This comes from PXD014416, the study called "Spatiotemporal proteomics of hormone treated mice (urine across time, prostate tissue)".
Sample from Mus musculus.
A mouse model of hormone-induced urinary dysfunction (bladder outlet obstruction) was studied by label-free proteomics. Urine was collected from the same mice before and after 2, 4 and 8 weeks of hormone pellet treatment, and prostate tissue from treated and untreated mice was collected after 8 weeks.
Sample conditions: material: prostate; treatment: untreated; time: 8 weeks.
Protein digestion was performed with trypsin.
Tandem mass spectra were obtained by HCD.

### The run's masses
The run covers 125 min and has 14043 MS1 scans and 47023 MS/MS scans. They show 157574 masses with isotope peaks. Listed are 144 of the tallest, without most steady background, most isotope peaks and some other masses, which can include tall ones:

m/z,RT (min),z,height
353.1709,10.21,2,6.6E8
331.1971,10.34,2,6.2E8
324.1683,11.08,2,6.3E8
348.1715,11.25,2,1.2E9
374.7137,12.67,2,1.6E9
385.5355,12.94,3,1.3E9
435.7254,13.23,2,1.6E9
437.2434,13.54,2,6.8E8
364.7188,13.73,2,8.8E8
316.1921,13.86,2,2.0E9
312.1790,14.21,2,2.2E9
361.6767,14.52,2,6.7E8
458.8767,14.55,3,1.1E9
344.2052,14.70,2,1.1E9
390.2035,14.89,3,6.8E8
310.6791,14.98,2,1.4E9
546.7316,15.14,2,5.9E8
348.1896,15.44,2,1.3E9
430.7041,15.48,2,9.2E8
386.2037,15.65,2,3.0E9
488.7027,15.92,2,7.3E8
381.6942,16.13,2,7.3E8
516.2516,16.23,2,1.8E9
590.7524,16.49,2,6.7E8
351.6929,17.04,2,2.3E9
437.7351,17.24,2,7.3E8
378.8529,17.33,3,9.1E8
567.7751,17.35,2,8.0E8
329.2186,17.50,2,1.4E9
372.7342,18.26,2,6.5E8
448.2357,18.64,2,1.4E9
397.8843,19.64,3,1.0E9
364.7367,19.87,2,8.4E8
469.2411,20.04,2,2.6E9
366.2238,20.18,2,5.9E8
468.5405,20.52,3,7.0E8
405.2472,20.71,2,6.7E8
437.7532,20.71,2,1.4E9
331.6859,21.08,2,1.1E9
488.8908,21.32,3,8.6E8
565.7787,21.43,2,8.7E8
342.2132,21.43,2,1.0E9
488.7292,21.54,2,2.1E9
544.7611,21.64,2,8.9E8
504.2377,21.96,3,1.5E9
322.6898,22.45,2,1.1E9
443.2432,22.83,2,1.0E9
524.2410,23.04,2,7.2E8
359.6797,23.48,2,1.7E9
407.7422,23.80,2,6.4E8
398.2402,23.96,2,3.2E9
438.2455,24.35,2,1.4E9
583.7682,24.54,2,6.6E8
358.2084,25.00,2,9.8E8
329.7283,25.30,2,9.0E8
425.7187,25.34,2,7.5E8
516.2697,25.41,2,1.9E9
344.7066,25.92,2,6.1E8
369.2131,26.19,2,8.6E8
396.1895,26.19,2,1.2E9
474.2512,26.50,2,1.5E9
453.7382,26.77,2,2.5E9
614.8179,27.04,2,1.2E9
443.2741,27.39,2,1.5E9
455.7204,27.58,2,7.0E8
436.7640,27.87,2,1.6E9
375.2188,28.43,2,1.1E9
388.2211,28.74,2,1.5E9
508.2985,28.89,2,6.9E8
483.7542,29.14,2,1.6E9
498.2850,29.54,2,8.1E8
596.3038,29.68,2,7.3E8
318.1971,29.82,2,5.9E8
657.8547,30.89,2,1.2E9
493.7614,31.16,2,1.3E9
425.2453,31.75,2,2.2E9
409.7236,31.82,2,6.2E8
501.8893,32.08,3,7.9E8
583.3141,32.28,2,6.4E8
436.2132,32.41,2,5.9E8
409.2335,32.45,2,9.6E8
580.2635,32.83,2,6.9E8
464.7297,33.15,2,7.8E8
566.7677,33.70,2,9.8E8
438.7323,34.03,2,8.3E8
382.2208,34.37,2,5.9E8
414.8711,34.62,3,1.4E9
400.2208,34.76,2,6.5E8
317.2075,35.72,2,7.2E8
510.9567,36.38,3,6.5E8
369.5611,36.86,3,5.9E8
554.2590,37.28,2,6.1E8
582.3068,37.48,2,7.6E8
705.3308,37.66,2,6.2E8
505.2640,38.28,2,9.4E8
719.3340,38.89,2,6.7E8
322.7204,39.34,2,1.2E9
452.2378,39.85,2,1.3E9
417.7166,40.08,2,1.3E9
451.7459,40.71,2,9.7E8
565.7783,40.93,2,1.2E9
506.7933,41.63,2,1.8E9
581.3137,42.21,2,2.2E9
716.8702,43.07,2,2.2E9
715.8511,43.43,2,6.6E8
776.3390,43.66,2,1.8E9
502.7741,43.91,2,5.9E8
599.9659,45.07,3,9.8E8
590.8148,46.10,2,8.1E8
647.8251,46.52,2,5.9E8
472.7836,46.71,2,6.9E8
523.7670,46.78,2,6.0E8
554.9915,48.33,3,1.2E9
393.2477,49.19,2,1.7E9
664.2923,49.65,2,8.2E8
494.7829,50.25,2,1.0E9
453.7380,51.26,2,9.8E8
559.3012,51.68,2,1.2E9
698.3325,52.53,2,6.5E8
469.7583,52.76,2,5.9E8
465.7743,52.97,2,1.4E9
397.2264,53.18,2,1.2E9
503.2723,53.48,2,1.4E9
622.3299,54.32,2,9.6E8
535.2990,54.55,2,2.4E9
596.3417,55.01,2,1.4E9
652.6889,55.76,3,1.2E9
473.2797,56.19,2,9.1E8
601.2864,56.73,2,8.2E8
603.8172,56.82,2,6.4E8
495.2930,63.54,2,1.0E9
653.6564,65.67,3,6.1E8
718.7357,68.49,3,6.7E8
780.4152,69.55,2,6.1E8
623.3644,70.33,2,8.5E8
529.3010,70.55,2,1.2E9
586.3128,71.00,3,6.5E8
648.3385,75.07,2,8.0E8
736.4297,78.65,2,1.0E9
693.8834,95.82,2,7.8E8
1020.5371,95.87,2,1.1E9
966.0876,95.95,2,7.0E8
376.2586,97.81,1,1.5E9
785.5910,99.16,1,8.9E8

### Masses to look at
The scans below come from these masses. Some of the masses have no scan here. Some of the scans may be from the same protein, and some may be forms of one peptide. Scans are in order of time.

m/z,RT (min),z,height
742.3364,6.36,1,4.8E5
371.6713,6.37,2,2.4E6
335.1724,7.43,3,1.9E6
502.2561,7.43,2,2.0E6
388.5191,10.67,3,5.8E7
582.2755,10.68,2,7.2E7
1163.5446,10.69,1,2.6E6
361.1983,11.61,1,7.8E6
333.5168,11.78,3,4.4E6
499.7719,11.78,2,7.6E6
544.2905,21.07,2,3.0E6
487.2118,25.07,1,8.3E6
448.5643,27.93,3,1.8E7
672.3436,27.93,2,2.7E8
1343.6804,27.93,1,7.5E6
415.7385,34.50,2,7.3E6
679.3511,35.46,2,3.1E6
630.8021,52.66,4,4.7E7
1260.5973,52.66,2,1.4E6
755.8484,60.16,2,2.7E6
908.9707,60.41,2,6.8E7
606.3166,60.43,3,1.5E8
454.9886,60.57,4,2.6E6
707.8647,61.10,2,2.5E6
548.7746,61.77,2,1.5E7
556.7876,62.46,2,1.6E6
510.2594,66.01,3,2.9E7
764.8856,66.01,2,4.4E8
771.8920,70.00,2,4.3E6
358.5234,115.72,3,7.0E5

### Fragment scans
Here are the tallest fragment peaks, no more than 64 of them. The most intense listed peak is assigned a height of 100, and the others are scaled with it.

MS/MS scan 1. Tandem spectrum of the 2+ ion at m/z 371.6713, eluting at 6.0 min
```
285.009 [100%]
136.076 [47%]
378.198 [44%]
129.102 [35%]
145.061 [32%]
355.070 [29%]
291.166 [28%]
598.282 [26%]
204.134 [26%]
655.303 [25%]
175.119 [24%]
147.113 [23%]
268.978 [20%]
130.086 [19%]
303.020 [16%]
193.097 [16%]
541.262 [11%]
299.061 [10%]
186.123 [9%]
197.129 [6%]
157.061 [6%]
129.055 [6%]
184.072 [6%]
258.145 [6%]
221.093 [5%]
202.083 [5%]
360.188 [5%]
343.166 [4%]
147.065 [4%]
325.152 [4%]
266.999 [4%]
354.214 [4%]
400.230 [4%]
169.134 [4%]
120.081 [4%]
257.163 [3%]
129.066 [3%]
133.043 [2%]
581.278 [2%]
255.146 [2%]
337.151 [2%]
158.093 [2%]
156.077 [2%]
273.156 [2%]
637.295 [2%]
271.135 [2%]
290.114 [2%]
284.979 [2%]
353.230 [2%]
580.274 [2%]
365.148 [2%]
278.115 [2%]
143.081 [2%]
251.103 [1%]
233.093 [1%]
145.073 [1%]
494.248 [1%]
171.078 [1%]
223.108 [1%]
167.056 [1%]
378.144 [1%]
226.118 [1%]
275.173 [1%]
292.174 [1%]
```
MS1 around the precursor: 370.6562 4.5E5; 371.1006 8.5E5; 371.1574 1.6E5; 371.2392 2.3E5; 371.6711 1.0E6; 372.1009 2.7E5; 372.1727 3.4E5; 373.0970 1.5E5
Peak identities: y1 +K 147.113, y2 +G 204.134, y3 +S 291.166, y4 +S 378.198, y5 +Y 541.262, y5^2 271.135, y6 +G 598.282, y7 +G 655.303, b2 +SG 145.061, b3 +G 202.083, b4 +Y 365.148, y1-18 129.102, y1-17 130.086, y2-18 186.123, y3-18 273.156, y4-18 360.188, y6-18 580.274, y7-18 637.295, b3-18 184.072, a4 337.151, int. GY-28 193.097, int. GY 221.093, int. YS-28 223.108, int. YS-18 233.093, int. YS 251.103, int. GGY 278.115, imm. Y 136.076
Candidate sequences: {"SGGYSSGK": "99%"}

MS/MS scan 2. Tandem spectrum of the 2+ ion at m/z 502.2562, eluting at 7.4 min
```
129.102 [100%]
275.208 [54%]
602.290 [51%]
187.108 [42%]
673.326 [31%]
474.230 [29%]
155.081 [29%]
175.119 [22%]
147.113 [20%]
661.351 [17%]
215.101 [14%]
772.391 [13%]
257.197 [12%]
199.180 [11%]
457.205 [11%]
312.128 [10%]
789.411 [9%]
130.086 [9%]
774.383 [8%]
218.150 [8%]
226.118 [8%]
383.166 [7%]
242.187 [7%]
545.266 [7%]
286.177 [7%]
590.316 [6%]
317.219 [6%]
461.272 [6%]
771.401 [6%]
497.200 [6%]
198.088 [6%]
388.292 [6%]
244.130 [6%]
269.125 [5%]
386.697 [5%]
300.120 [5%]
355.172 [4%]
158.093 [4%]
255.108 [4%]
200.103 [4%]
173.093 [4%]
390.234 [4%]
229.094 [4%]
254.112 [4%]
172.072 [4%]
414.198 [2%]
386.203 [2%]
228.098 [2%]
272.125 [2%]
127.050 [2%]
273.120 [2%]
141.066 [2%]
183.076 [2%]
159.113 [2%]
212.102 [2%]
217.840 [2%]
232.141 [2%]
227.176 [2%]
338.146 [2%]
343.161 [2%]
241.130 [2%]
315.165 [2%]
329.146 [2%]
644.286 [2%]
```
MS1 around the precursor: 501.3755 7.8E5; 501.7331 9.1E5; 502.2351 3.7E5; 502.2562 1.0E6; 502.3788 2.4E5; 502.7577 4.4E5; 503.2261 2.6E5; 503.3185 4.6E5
Peak identities: y1 +K 147.113, y2 +K 275.208, y3 +D 390.234, y4 +A 461.272, y5 +E 590.316, y6 +A 661.351, y7 +Q 789.411, b2 +AE(+14.02) 215.101, b3 +Q 343.161, b4 +A 414.198, y1-18 129.102, y1-17 130.086, y2-18 257.197, y7-18 771.401, y7-17 772.391, y7-18^2 386.203, y7-17^2 386.697, a2 187.108, a3 315.165, int. AEA-18 254.112, int. AEA 272.125, int. QAE 329.146
Candidate sequences: {"AE(+14.02)QAEADKK": "90%"}

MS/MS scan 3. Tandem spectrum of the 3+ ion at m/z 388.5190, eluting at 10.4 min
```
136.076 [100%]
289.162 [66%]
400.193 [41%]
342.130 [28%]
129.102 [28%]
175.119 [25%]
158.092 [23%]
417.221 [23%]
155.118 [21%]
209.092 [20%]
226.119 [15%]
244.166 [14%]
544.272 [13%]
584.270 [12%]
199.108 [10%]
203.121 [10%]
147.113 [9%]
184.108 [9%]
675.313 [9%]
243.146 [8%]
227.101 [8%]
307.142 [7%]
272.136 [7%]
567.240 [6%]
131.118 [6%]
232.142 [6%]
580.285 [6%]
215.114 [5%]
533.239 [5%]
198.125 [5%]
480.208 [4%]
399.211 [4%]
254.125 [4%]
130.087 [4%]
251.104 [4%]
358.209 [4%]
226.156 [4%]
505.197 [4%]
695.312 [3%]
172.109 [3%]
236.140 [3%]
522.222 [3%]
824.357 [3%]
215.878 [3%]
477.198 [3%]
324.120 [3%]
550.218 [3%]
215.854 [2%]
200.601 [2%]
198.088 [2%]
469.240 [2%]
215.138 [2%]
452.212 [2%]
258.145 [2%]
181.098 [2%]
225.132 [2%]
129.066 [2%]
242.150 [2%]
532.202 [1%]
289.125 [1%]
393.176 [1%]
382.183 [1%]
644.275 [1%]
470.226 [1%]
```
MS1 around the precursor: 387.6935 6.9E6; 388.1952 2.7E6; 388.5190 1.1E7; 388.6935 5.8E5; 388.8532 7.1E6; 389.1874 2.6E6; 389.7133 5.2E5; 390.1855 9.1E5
Peak identities: y1 +R 175.119, y2 +G 232.142, y3 +G 289.162, y4 +Q 417.221, y5 +Y 580.285, y6 +D 695.312, y7 +E 824.357, b2 +NK 243.146, b4 +PE 469.240, b5 +D 584.270, y1-17 158.092, y2-17 215.114, y3-17 272.136, y4-18 399.211, y4-17 400.193, y4-17^2 200.601, b2-18 225.132, b2-17 226.119, b4-17 452.212, b5-17 567.240, int. PE-28 199.108, int. PE-18 209.092, int. KP 226.156, int. PE 227.101, int. PED-18 324.120, int. PED 342.130, int. KPED 470.226, int. PEDY 505.197, imm. Y 136.076
Candidate sequences: {"NKPEDYQGGR": "98%"}

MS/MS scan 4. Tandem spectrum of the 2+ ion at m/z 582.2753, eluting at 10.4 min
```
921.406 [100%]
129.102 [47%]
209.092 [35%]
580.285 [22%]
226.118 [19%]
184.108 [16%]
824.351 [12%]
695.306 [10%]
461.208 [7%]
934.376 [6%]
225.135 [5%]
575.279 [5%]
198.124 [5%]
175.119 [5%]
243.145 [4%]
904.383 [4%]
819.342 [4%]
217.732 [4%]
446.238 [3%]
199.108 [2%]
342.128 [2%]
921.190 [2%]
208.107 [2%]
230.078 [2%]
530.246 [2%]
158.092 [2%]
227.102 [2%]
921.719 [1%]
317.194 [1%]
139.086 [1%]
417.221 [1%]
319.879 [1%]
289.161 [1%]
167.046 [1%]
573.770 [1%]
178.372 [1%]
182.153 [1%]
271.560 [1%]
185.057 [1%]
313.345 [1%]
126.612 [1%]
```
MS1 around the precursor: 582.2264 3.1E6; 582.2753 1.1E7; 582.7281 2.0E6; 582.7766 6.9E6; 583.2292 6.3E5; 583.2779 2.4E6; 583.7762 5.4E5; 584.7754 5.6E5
Same neutral mass as scan 3, at another charge and at about the same time. Recurring here: scan 3's b2, y1, y3, y4, y5, y6 and y7.
Peak identities: y1 +R 175.119, y3 +GG 289.161, y4 +Q 417.221, y5 +Y 580.285, y6 +D 695.306, y7 +E 824.351, y8 +P 921.406, y8^2 461.208, b2 +NK 243.145, y1-17 158.092, y8-17 904.383, b2-18 225.135, b2-17 226.118, prec-17^2 573.770, int. PE-28 199.108, int. PE-18 209.092, int. PE 227.102, int. PED 342.128
Candidate sequences: {"NKPEDYQGGR": "99%"}
Likely co-fragmented peptide: NDDDEEEAAR (2+), giving b2 230.078, y3 317.194, y4 446.238, y5 575.279, y8 934.376

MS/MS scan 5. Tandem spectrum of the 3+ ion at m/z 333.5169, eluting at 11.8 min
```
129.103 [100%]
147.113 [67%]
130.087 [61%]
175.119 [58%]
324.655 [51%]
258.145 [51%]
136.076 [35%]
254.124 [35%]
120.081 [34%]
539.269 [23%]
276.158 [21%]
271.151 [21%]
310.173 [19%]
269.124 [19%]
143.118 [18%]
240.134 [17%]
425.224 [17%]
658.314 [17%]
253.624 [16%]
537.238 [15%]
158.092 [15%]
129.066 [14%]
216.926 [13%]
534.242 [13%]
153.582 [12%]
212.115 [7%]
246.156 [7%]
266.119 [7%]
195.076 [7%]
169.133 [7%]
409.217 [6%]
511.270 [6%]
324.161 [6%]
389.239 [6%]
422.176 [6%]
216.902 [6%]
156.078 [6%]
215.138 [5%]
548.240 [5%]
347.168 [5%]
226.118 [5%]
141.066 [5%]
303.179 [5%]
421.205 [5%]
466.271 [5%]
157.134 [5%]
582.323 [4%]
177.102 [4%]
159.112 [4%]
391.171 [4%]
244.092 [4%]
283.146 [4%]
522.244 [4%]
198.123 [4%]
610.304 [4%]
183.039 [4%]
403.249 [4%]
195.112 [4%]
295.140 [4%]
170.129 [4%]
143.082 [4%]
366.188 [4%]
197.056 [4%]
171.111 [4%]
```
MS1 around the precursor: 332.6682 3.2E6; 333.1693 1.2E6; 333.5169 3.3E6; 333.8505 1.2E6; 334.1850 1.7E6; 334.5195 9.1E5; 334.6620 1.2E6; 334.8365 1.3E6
Peak identities: y1 +K 147.113, y2 +E 276.158, y3 +L 389.239, b2 +NR 271.151, b4 +PG 425.224, b5 +N 539.269, b6 +A 610.304, y1-18 129.103, y1-17 130.087, y2-18 258.145, b2-17 254.124, b5-17 522.244, a5 511.270, int. PGN 269.124
Candidate sequences: {"NRPGNALEK": "99%"}

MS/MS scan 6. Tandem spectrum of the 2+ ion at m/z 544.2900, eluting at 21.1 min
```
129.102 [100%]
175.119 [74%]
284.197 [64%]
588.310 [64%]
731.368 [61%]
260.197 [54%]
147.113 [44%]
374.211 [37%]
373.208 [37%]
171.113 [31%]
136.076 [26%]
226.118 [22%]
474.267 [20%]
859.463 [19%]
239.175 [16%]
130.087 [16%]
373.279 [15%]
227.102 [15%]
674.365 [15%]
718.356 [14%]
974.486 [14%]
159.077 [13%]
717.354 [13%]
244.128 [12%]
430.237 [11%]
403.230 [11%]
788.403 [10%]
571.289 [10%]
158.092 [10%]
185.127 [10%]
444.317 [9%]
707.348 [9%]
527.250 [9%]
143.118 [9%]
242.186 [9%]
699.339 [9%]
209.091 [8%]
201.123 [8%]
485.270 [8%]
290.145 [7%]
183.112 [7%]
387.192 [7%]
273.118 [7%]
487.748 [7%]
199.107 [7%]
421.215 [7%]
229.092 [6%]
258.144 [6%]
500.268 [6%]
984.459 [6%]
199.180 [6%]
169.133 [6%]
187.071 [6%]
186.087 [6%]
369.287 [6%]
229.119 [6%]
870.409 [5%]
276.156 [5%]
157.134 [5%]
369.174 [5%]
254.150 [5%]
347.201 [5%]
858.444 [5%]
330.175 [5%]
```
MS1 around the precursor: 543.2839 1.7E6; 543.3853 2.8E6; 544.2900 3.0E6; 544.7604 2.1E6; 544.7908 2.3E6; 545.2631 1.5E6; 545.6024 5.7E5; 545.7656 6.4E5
Peak identities: y1 +R 175.119, y2 +D 290.145, y3 +I 403.230, y4 +A 474.267, y5 +N 588.310, y6 +E(+14.02) 731.368, y7 +K 859.463, y7^2 430.237, y8 +D 974.486, y8^2 487.748, b2 +LD 229.119, b4 +KE(+14.02) 500.268, y1-17 158.092, y2-17 273.118, y5-17 571.289, a2 201.123
Candidate sequences: {"LDKE(+14.02)NAIDR": "35%", "LDKE(+14.02)NALDR": "35%", "LDK(+14.02)ENAIDR": "20%"}

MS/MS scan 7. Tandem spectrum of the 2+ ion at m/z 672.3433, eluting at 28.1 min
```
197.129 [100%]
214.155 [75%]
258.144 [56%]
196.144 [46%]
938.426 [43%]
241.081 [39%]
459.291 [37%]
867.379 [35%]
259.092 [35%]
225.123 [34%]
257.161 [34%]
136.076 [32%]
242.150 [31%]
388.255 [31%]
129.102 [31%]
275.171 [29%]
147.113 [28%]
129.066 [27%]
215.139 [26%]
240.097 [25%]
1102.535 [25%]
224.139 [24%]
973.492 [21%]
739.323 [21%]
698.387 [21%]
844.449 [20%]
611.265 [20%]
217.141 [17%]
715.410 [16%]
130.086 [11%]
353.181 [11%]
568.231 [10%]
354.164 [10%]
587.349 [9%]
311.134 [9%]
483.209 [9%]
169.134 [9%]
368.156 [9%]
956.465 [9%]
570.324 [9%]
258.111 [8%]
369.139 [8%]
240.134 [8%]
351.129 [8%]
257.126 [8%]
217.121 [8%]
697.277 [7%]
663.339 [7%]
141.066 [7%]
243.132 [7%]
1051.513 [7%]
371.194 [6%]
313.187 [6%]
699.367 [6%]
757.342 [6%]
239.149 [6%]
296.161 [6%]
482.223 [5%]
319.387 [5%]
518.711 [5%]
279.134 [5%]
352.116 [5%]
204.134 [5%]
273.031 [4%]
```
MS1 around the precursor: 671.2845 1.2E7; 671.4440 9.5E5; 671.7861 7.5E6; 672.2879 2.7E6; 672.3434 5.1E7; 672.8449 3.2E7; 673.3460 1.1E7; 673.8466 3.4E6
Peak identities: y1 +K 147.113, y2 +Q 275.171, y3 +L 388.255, y4 +A 459.291, y5 +Q 587.349, y6 +Q 715.410, y7 +E 844.449, y8 +E 973.492, y9 +E 1102.535, b2 +QL 242.150, b3 +E 371.194, b6 +EEQ 757.342, y1-18 129.102, y1-17 130.086, y2-18 257.161, y2-17 258.144, y5-17 570.324, y6-17 698.387, y8-17 956.465, b2-18 224.139, b2-17 225.123, b3-18 353.181, b3-17 354.164, b4-18 482.223, b4-17 483.209, b5-18 611.265, b6-18 739.323, b7-18 867.379, b8-18 938.426, b9-18 1051.513, a2 214.155, prec-18^2 663.339, int. LE-28 215.139, int. EE-18 241.081, int. LE 243.132, int. QQ 257.126, int. EE 259.092, int. QAL 313.187
Candidate sequences: {"QLEEEQQALQK": "99%"}

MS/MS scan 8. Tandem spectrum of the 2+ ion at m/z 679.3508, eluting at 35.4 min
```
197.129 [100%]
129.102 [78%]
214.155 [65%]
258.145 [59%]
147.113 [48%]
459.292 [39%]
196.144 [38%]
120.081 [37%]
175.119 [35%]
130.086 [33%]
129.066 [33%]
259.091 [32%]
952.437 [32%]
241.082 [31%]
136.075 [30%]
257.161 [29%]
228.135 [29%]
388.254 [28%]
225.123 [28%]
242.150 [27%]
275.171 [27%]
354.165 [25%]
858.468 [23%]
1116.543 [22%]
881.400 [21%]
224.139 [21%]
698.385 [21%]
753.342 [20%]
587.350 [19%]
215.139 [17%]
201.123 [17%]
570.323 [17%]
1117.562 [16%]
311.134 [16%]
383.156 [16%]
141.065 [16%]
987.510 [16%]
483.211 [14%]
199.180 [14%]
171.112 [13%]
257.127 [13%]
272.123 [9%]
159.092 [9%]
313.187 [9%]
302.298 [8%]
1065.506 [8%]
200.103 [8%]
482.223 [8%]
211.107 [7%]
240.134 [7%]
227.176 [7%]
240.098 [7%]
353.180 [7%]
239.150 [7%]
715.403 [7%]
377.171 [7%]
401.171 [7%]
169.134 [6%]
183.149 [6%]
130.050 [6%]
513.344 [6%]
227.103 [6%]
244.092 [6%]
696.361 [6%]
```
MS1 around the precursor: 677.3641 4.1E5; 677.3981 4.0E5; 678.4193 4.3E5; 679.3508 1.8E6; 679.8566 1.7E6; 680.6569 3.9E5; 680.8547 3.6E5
Compared with scan 7, this peptide measures about 14.02 Da heavier. Recurring here: scan 7's b2, y1, y2, y3, y4, y5 and y6. Shifted by that mass: that scan's y7 to 858.468, y8 to 987.510, y9 to 1116.543.
Peak identities: y1 +K 147.113, y2 +Q 275.171, y3 +L 388.254, y4 +A 459.292, y5 +Q 587.350, y6 +Q 715.403, y7 +E(+14.02) 858.468, y8 +E 987.510, y9 +E 1116.543, b2 +QL 242.150, y1-18 129.102, y1-17 130.086, y2-18 257.161, y2-17 258.145, y5-17 570.323, y6-17 698.385, b2-18 224.139, b2-17 225.123, b3-18 353.180, b3-17 354.165, b4-18 482.223, b4-17 483.211, b6-18 753.342, b7-18 881.400, b8-18 952.437, a2 214.155, int. QA 200.103, int. EE-18 241.082, int. EE 259.091, int. E(+14.02)Q 272.123, int. QAL 313.187
Candidate sequences: {"QLEEE(+14.02)QQALQK": "90%"}

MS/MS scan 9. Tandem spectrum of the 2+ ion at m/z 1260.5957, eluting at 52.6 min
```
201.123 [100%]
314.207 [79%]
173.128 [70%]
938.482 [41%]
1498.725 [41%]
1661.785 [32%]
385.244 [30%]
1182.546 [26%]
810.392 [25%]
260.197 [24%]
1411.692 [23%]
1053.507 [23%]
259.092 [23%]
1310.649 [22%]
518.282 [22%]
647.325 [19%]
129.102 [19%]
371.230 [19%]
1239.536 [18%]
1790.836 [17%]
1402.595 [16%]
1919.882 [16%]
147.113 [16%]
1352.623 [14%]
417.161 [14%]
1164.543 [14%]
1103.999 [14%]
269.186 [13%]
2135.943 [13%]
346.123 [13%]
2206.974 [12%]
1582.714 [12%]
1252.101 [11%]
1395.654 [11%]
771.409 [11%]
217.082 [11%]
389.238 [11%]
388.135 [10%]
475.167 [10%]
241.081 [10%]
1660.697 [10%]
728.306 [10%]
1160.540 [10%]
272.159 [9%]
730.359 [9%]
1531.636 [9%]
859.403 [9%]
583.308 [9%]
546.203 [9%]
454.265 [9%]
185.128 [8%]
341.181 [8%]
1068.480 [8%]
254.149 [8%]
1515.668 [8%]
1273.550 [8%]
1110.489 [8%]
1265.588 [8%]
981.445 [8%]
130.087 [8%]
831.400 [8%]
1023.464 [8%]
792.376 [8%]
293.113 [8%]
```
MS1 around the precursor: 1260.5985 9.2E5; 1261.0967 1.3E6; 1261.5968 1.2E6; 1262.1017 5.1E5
Peak identities: y1 +K 147.113, y2 +I 260.197, y3 +E 389.238, y4 +E 518.282, y5 +E 647.325, y6 +Y 810.392, y7 +K 938.482, y8 +D 1053.507, y9 +E 1182.546, y10 +K 1310.649, y11 +T 1411.692, y12 +S 1498.725, y13 +Y 1661.785, y13^2 831.400, y14 +E 1790.836, y15 +E 1919.882, y17 +SE 2135.943, y17^2 1068.480, y18 +A 2206.974, y18^2 1103.999, y19^2 +I 1160.540, b2 +SL 201.123, b3 +I 314.207, b4 +A 385.244, b7 +SEE 730.359, b8 +E 859.403, b14 1582.714, y1-18 129.102, y1-17 130.087, y3-18 371.230, y6-18 792.376, y9-18 1164.543, b5-18 454.265, b6-18 583.308, a2 173.128, int. IA 185.128, int. SE 217.082, int. EE-18 241.081, int. IAS-18 254.149, int. EE 259.092, int. IAS 272.159, int. EY 293.113, int. SEE 346.123, int. EEE 388.135, int. ASEE 417.161, int. SEEE 475.167
Candidate sequences: {"SLIASEEEYSTKEDKYEEEIK": "99%"}

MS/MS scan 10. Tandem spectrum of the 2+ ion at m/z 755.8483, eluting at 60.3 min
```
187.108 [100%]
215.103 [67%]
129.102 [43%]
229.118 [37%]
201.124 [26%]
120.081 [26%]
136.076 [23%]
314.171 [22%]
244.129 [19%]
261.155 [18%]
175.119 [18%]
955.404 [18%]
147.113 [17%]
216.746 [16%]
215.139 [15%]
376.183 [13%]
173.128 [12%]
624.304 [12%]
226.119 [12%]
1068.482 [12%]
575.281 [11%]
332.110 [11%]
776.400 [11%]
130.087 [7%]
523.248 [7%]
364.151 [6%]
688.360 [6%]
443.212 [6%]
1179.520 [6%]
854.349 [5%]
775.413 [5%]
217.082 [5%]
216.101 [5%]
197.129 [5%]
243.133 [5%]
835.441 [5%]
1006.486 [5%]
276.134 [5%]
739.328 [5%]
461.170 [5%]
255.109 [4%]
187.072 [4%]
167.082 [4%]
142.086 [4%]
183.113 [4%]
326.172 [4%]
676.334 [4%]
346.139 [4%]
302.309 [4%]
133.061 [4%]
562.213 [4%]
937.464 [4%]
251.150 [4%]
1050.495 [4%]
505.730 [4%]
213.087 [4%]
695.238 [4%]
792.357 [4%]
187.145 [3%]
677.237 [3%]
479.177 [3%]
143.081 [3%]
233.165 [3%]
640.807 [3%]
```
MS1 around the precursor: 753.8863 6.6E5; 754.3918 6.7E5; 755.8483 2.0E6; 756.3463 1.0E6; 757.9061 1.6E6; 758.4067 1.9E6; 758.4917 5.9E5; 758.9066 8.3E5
Peak identities: y1 +N 133.061, y2 +K 261.155, y3 +D 376.183, y4 +F 523.248, y5 +T 624.304, y6 +D 739.328, y7 +D 854.349, y8 +T 955.404, y9 +L 1068.482, b2 +DV 215.103, b3 +V 314.171, b4 +E 443.212, y2-17 244.129, y10-18 1179.520, a2 187.108, int. LT-28 187.145, int. LT-18 197.129, int. VE-28 201.124, int. LT 215.139, int. TD 217.082, int. VE 229.118, int. EL 243.133, int. TDD 332.110, int. DTF-18 346.139, int. DTF 364.151, int. DDTF 479.177, imm. F 120.081
Candidate sequences: {"DVVELTDDTFDKN": "99%"}

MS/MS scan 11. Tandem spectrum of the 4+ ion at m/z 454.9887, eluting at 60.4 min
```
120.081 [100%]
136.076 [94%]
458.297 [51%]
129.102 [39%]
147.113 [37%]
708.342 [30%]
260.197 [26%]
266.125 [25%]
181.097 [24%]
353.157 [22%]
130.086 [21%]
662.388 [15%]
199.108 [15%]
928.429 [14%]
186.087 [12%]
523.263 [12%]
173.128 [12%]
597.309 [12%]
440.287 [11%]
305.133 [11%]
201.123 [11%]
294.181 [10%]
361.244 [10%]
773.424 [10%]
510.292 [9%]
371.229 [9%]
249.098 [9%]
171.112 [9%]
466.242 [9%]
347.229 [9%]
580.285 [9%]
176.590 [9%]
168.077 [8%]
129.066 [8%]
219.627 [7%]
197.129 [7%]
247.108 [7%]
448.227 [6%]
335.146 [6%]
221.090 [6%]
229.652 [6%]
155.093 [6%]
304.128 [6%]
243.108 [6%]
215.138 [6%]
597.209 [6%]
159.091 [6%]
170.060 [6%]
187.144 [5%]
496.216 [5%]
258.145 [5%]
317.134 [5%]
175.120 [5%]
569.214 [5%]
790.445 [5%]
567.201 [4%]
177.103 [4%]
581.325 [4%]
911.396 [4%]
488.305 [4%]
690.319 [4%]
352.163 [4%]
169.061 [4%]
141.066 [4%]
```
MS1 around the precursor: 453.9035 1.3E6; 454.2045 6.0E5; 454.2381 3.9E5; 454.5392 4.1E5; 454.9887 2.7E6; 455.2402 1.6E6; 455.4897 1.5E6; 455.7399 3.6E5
Peak identities: y1 +K 147.113, y2 +I 260.197, y3 +T 361.244, y4 +P 458.297, y4^2 229.652, y6 +GF 662.388, y7 +Q 790.445, b2 +HQ 266.125, b3 +S 353.157, b4 +L 466.242, b5 +G 523.263, b6 +G 580.285, b7 +Q 708.342, b9 +YG 928.429, y1-18 129.102, y1-17 130.086, y4-18 440.287, y5-18^2 294.181, y7-17 773.424, b2-17 249.098, b3-18 335.146, b3-18^2 168.077, b4-18 448.227, b9-17 911.396, int. LG 171.112, int. SL-28 173.128, int. PT-18 181.097, int. GQ 186.087, int. TI-28 187.144, int. TI-18 197.129, int. PT 199.108, int. SL 201.123, int. TI 215.138, int. YG 221.090, int. GGQ 243.108, int. SLG 258.145, imm. F 120.081, imm. Y 136.076
Candidate sequences: {"HQSLGGQYGVQGFPTIK": "99%"}

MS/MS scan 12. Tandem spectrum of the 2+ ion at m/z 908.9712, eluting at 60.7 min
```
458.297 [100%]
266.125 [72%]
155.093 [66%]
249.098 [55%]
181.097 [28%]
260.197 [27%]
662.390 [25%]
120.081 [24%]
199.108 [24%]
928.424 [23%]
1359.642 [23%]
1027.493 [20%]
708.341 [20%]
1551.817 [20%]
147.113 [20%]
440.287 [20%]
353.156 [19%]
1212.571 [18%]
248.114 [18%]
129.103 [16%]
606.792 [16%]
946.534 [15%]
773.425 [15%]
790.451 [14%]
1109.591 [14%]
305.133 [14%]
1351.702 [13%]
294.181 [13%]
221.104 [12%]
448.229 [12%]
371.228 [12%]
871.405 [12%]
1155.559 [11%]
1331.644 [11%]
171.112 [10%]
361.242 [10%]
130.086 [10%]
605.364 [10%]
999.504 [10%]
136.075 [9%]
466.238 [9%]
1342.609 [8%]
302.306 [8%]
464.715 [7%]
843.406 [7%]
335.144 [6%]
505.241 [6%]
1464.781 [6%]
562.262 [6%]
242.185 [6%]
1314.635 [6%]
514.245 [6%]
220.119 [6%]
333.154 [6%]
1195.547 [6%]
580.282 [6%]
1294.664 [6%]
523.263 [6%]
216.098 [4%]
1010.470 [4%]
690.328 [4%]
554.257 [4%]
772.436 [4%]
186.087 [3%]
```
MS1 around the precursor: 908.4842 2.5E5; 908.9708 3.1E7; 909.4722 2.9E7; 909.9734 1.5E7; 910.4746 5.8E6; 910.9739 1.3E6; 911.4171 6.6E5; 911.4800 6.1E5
The same neutral mass as scan 11, at another charge and at about the same time. Shared peaks include scan 11's b7, b9, y1, y2, y3, y4, y6 and y7.
Peak identities: y1 +K 147.113, y2 +I 260.197, y3 +T 361.242, y4 +P 458.297, y5 +F 605.364, y6 +G 662.390, y7 +Q 790.451, y9 +GV 946.534, y10 +Y 1109.591, y12 +GQ 1294.664, y13 +G 1351.702, y14 +L 1464.781, y15 +S 1551.817, b2 +HQ 266.125, b3 +S 353.156, b4 +L 466.238, b5 +G 523.263, b6 +G 580.282, b7 +Q 708.341, b8 +Y 871.405, b9 +G 928.424, b9^2 464.715, b10 +V 1027.493, b10^2 514.245, b11 +Q 1155.559, b12 +G 1212.571, b12^2 606.792, b13 +F 1359.642, y1-18 129.103, y1-17 130.086, y2-18 242.185, y4-18 440.287, y7-18 772.436, y7-17 773.425, b2-18 248.114, b2-17 249.098, b3-18 335.144, b4-18 448.229, b7-18 690.328, b10-17 1010.470, b10-18^2 505.241, b12-17 1195.547, b13-17 1342.609, a8 843.406, a10 999.504, a13 1331.644, int. LG 171.112, int. PT-18 181.097, int. GQ 186.087, int. PT 199.108, int. QS 216.098, int. QGF 333.154, imm. F 120.081, imm. Y 136.075
Candidate sequences: {"HQSLGGQYGVQGFPTIK": "99%"}

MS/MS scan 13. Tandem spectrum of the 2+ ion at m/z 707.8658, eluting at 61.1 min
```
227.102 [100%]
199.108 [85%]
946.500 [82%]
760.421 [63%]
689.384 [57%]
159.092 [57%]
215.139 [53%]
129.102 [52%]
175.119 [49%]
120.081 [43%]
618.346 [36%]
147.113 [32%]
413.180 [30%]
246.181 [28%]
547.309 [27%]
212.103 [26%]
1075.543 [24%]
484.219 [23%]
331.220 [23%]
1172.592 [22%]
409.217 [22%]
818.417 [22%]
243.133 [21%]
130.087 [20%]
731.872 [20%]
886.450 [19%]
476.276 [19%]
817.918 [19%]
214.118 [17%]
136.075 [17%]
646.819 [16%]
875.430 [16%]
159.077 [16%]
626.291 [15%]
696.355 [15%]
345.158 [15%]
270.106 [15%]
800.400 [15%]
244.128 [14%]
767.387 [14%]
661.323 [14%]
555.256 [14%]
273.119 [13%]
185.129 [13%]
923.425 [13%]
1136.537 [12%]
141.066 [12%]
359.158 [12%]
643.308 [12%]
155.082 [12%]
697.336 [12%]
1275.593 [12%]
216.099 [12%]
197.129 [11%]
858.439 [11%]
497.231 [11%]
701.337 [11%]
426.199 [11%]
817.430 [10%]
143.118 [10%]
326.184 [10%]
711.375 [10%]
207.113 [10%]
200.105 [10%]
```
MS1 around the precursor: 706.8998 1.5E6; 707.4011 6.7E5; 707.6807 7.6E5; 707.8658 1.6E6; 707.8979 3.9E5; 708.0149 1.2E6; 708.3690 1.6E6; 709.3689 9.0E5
Peak identities: y1 +K 147.113, y2 +V 246.181, y4 +TE 476.276, y5 +A 547.309, y6 +A 618.346, y7 +A 689.384, y8 +A 760.421, y9 +W 946.500, y10 +E 1075.543, y11 +P 1172.592, b2 +LE 243.133, y1-18 129.102, y1-17 130.087, a2 215.139, int. AAA 214.118, int. AAT 244.128, int. PEW 413.180, int. PEWA 484.219, int. PEWAA 555.256, int. PEWAAA 626.291, imm. W 159.092
Candidate sequences: {"LEPEWAAAATEVK": "99%"}

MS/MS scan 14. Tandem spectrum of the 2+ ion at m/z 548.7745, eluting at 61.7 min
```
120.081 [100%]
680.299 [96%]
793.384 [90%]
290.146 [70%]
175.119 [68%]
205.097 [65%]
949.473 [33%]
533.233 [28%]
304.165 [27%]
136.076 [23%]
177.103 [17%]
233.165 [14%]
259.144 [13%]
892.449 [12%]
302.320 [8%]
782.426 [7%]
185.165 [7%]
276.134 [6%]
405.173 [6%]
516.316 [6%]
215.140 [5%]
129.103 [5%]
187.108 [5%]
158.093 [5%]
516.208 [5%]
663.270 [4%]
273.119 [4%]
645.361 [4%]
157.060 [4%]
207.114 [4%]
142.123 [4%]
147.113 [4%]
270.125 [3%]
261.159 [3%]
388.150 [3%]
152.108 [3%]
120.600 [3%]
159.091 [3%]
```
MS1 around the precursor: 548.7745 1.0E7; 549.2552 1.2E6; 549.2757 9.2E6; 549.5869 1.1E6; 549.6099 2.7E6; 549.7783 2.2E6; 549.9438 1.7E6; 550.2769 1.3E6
Peak identities: y1 +R 175.119, y2 +D 290.146, y3 +D 405.173, y4 +Q 533.233, y5 +F 680.299, y6 +L 793.384, y7 +V 892.449, y8 +G 949.473, b2 +FG 205.097, b3 +V 304.165, y1-17 158.093, y2-17 273.119, y3-17 388.150, y4-17 516.208, y5-17 663.270, a2 177.103, int. LF-28 233.165, int. LF 261.159, int. FQ 276.134, imm. F 120.081
Candidate sequences: {"FGVLFQDDR": "99%"}

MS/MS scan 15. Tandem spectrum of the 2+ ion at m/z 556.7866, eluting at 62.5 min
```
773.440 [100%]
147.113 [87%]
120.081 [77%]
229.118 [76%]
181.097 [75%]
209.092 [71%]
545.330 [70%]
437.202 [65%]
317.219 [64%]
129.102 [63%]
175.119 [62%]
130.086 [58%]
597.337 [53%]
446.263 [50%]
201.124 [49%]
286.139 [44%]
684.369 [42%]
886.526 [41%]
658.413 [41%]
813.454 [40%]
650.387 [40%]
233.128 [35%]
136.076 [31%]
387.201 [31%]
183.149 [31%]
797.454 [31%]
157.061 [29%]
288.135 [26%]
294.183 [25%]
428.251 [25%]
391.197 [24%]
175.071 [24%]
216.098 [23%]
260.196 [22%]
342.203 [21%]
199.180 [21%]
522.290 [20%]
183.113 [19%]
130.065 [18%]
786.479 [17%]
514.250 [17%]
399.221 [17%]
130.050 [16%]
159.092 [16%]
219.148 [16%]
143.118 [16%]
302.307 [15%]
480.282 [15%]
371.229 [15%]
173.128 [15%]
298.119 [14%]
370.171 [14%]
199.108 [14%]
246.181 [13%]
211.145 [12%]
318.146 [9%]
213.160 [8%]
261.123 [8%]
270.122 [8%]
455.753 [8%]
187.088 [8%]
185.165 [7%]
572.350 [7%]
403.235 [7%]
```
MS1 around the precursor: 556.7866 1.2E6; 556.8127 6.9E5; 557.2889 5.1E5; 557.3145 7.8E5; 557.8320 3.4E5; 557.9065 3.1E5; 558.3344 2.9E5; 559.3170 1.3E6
Peak identities: no ion series assigned
Candidate sequences: unknown
Some peaks fit a peptide that may have been co-isolated: EPIDIVEGIK (2+), giving y1 147.113, y2 260.196, y3 317.219, y4 446.263, y5 545.330, y6 658.413, y7 773.440, y8 886.526

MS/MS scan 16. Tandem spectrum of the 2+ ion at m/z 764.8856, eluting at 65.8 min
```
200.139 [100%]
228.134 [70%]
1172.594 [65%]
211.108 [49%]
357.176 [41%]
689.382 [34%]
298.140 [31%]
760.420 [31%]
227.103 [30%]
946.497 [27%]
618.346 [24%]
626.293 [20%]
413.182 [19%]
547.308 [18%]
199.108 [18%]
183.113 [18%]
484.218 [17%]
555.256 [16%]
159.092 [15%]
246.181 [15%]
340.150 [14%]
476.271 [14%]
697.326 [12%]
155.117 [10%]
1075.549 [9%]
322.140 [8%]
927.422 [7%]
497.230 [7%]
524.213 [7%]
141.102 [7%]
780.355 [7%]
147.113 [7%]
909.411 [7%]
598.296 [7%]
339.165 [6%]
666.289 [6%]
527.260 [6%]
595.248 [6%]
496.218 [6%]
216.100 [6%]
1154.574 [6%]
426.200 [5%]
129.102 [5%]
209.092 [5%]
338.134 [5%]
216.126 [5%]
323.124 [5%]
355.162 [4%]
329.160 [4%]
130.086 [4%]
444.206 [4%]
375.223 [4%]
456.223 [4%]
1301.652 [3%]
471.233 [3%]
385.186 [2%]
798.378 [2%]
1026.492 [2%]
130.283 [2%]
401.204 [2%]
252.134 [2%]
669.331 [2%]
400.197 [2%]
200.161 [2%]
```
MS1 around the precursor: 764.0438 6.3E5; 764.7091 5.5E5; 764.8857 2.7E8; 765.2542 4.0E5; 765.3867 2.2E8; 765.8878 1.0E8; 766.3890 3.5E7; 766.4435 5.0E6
Relative to scan 13, this peptide measures about 114.04 Da heavier. Shared peaks include that scan's y4, y5, y6, y7, y8, y9, y10 and y11. Moved by the same mass: that scan's b2 to 357.176 (b3 here).
Peak identities: y1 +K 147.113, y2 +V 246.181, y3 +E 375.223, y4 +T 476.271, y5 +A 547.308, y6 +A 618.346, y7 +A 689.382, y8 +A 760.420, y9 +W 946.497, y10 +E 1075.549, y11 +P 1172.594, b2 +NL 228.134, b3 +E 357.176, y1-18 129.102, y1-17 130.086, y11-18 1154.574, b2-17 211.108, b3-18 339.165, b3-17 340.150, a2 200.139, int. EP-28 199.108, int. EP-18 209.092, int. EP 227.103, int. WAA 329.160, int. WAAA 400.197, int. ATEV 401.204, int. PEW 413.182, int. PEWA 484.218, int. PEWAA 555.256, int. PEWAAA 626.293, imm. W 159.092
Candidate sequences: {"NLEPEWAAAATEVK": "99%"}

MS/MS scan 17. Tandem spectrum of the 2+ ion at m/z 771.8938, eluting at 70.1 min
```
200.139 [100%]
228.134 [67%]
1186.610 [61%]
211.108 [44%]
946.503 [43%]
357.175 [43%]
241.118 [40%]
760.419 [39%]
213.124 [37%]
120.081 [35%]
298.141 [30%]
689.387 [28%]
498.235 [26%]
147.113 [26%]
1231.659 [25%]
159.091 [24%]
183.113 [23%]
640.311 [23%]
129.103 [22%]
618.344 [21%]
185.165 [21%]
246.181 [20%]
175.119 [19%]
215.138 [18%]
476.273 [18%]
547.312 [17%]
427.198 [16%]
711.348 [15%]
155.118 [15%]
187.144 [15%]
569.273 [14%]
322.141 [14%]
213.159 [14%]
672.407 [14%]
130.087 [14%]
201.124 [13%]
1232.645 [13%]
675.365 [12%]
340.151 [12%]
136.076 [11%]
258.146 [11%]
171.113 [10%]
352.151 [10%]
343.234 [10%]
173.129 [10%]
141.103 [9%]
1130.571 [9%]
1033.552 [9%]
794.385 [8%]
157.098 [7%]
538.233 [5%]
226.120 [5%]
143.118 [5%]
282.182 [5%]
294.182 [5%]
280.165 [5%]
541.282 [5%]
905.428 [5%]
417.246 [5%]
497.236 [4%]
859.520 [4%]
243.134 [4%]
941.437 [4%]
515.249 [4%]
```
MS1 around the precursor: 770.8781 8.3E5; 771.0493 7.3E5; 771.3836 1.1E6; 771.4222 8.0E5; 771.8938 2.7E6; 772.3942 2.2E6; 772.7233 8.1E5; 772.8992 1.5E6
Compared with scan 16, the neutral mass is about 14.02 Da heavier. The peaks in common include scan 16's y1, y2, y4, y5, y6, y7, y8 and y9. Shifted by that mass: scan 16's y11 to 1186.610.
Peak identities: y1 +K 147.113, y2 +V 246.181, y4 +TE 476.273, y5 +A 547.312, y6 +A 618.344, y7 +A 689.387, y8 +A 760.419, y9 +W 946.503, y11 +PE(+14.02) 1186.610, b2 +NL 228.134, b3 +E 357.175, y1-18 129.103, y1-17 130.087, b2-17 211.108, b3-17 340.151, a2 200.139, int. PE(+14.02)-28 213.124, int. LE-28 215.138, int. PE(+14.02) 241.118, int. LE 243.134, int. PE(+14.02)W 427.198, int. PE(+14.02)WA 498.235, int. PE(+14.02)WAA 569.273, int. PE(+14.02)WAAA 640.311, imm. W 159.091
Candidate sequences: {"NLEPE(+14.02)WAAAATEVK": "90%"}

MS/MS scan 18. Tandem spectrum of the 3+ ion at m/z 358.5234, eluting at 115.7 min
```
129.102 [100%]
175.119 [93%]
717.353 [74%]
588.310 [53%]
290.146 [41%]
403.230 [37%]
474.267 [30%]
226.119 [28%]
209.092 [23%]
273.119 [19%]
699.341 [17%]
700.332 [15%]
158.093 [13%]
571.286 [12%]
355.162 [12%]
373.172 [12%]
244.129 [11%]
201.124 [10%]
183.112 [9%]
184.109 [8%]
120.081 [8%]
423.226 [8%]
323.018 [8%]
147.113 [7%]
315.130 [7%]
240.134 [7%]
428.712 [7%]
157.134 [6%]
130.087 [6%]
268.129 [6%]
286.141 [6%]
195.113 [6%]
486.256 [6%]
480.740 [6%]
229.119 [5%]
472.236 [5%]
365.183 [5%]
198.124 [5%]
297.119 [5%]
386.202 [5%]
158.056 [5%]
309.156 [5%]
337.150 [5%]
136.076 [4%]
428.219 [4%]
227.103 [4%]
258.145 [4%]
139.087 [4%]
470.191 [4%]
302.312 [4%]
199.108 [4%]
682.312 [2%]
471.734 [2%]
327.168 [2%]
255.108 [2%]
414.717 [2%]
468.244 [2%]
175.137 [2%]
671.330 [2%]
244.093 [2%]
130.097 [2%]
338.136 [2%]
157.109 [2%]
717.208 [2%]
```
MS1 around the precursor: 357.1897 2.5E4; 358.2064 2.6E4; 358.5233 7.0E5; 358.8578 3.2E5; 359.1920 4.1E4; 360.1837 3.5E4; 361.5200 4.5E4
Peak identities: y1 +R 175.119, y2 +D 290.146, y3 +I 403.230, y4 +A 474.267, y5 +N 588.310, y6 +E 717.353, y7^2 +K 423.226, y8^2 +D 480.740, b2 +LD 229.119, b4 +KE 486.256, b6 +NA 671.330, y1-18 157.109, y1-17 158.093, y2-17 273.119, y3-17 386.202, y5-17 571.286, y6-18 699.341, y6-17 700.332, y7-17^2 414.717, y8-18^2 471.734, b4-18 468.244, b6-18^2 327.168, a2 201.124, int. KE-18 240.134, int. EN 244.093, int. DK 244.129, int. KE 258.145, int. ENA-18 297.119, int. ENA 315.130, int. DKE-18 355.162, int. DKE 373.172
Candidate sequences: {"LDKENAIDR": "50%", "LDKENALDR": "50%"}

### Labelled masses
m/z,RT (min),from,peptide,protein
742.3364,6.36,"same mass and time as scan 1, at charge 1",SGGYSSGK,Pdia6
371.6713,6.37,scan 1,SGGYSSGK,Pdia6
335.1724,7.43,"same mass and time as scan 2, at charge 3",AE(+14.02)QAEADKK,Tpm2 (or a close relative)
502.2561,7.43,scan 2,AE(+14.02)QAEADKK,Tpm2 (or a close relative)
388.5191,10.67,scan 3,NKPEDYQGGR,Pdia6
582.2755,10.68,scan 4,NKPEDYQGGR,Pdia6
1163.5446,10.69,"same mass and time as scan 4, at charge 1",NKPEDYQGGR,Pdia6
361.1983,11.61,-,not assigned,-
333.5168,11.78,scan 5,NRPGNALEK,Uqcrc1
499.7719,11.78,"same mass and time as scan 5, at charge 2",NRPGNALEK,Uqcrc1
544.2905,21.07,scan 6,LDKE(+14.02)NAIDR (site uncertain),Tpm2 (or a close relative)
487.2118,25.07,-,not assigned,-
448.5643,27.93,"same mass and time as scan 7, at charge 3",QLEEEQQALQK,Tpm2
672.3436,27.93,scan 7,QLEEEQQALQK,Tpm2
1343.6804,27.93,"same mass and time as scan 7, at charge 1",QLEEEQQALQK,Tpm2
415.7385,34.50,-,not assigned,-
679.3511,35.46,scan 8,QLEEE(+14.02)QQALQK,Tpm2
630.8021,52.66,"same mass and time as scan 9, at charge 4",SLIASEEEYSTKEDKYEEEIK,a variant or close relative of Tpm2
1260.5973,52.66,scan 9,SLIASEEEYSTKEDKYEEEIK,a variant or close relative of Tpm2
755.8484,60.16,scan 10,DVVELTDDTFDKN,Pdia6
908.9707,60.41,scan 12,HQSLGGQYGVQGFPTIK,Pdia6
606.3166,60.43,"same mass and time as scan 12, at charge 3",HQSLGGQYGVQGFPTIK,Pdia6
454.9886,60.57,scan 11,HQSLGGQYGVQGFPTIK,Pdia6
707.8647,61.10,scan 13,LEPEWAAAATEVK,Pdia6
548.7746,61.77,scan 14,FGVLFQDDR,Abracl
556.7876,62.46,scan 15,not assigned,-
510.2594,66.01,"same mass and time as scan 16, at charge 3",NLEPEWAAAATEVK,Pdia6
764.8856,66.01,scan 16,NLEPEWAAAATEVK,Pdia6
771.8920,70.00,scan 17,NLEPE(+14.02)WAAAATEVK,Pdia6
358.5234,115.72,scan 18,LDKENAIDR (I or L uncertain),Tpm2 (or a close relative)

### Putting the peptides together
- Scans 1, 3, 4, 10, 11, 12, 13, 16 and 17: 6 peptides of Protein disulfide-isomerase A6 (Pdia6, Q922R8). These scans cover residues 86-102, 109-118, 143-150, 161-173 and 195-208 of its 440 residues.
- Scans 2, 6, 7, 8, 9 and 18: 4 peptides of Tropomyosin beta chain (Tpm2, P58774) or of its close relatives.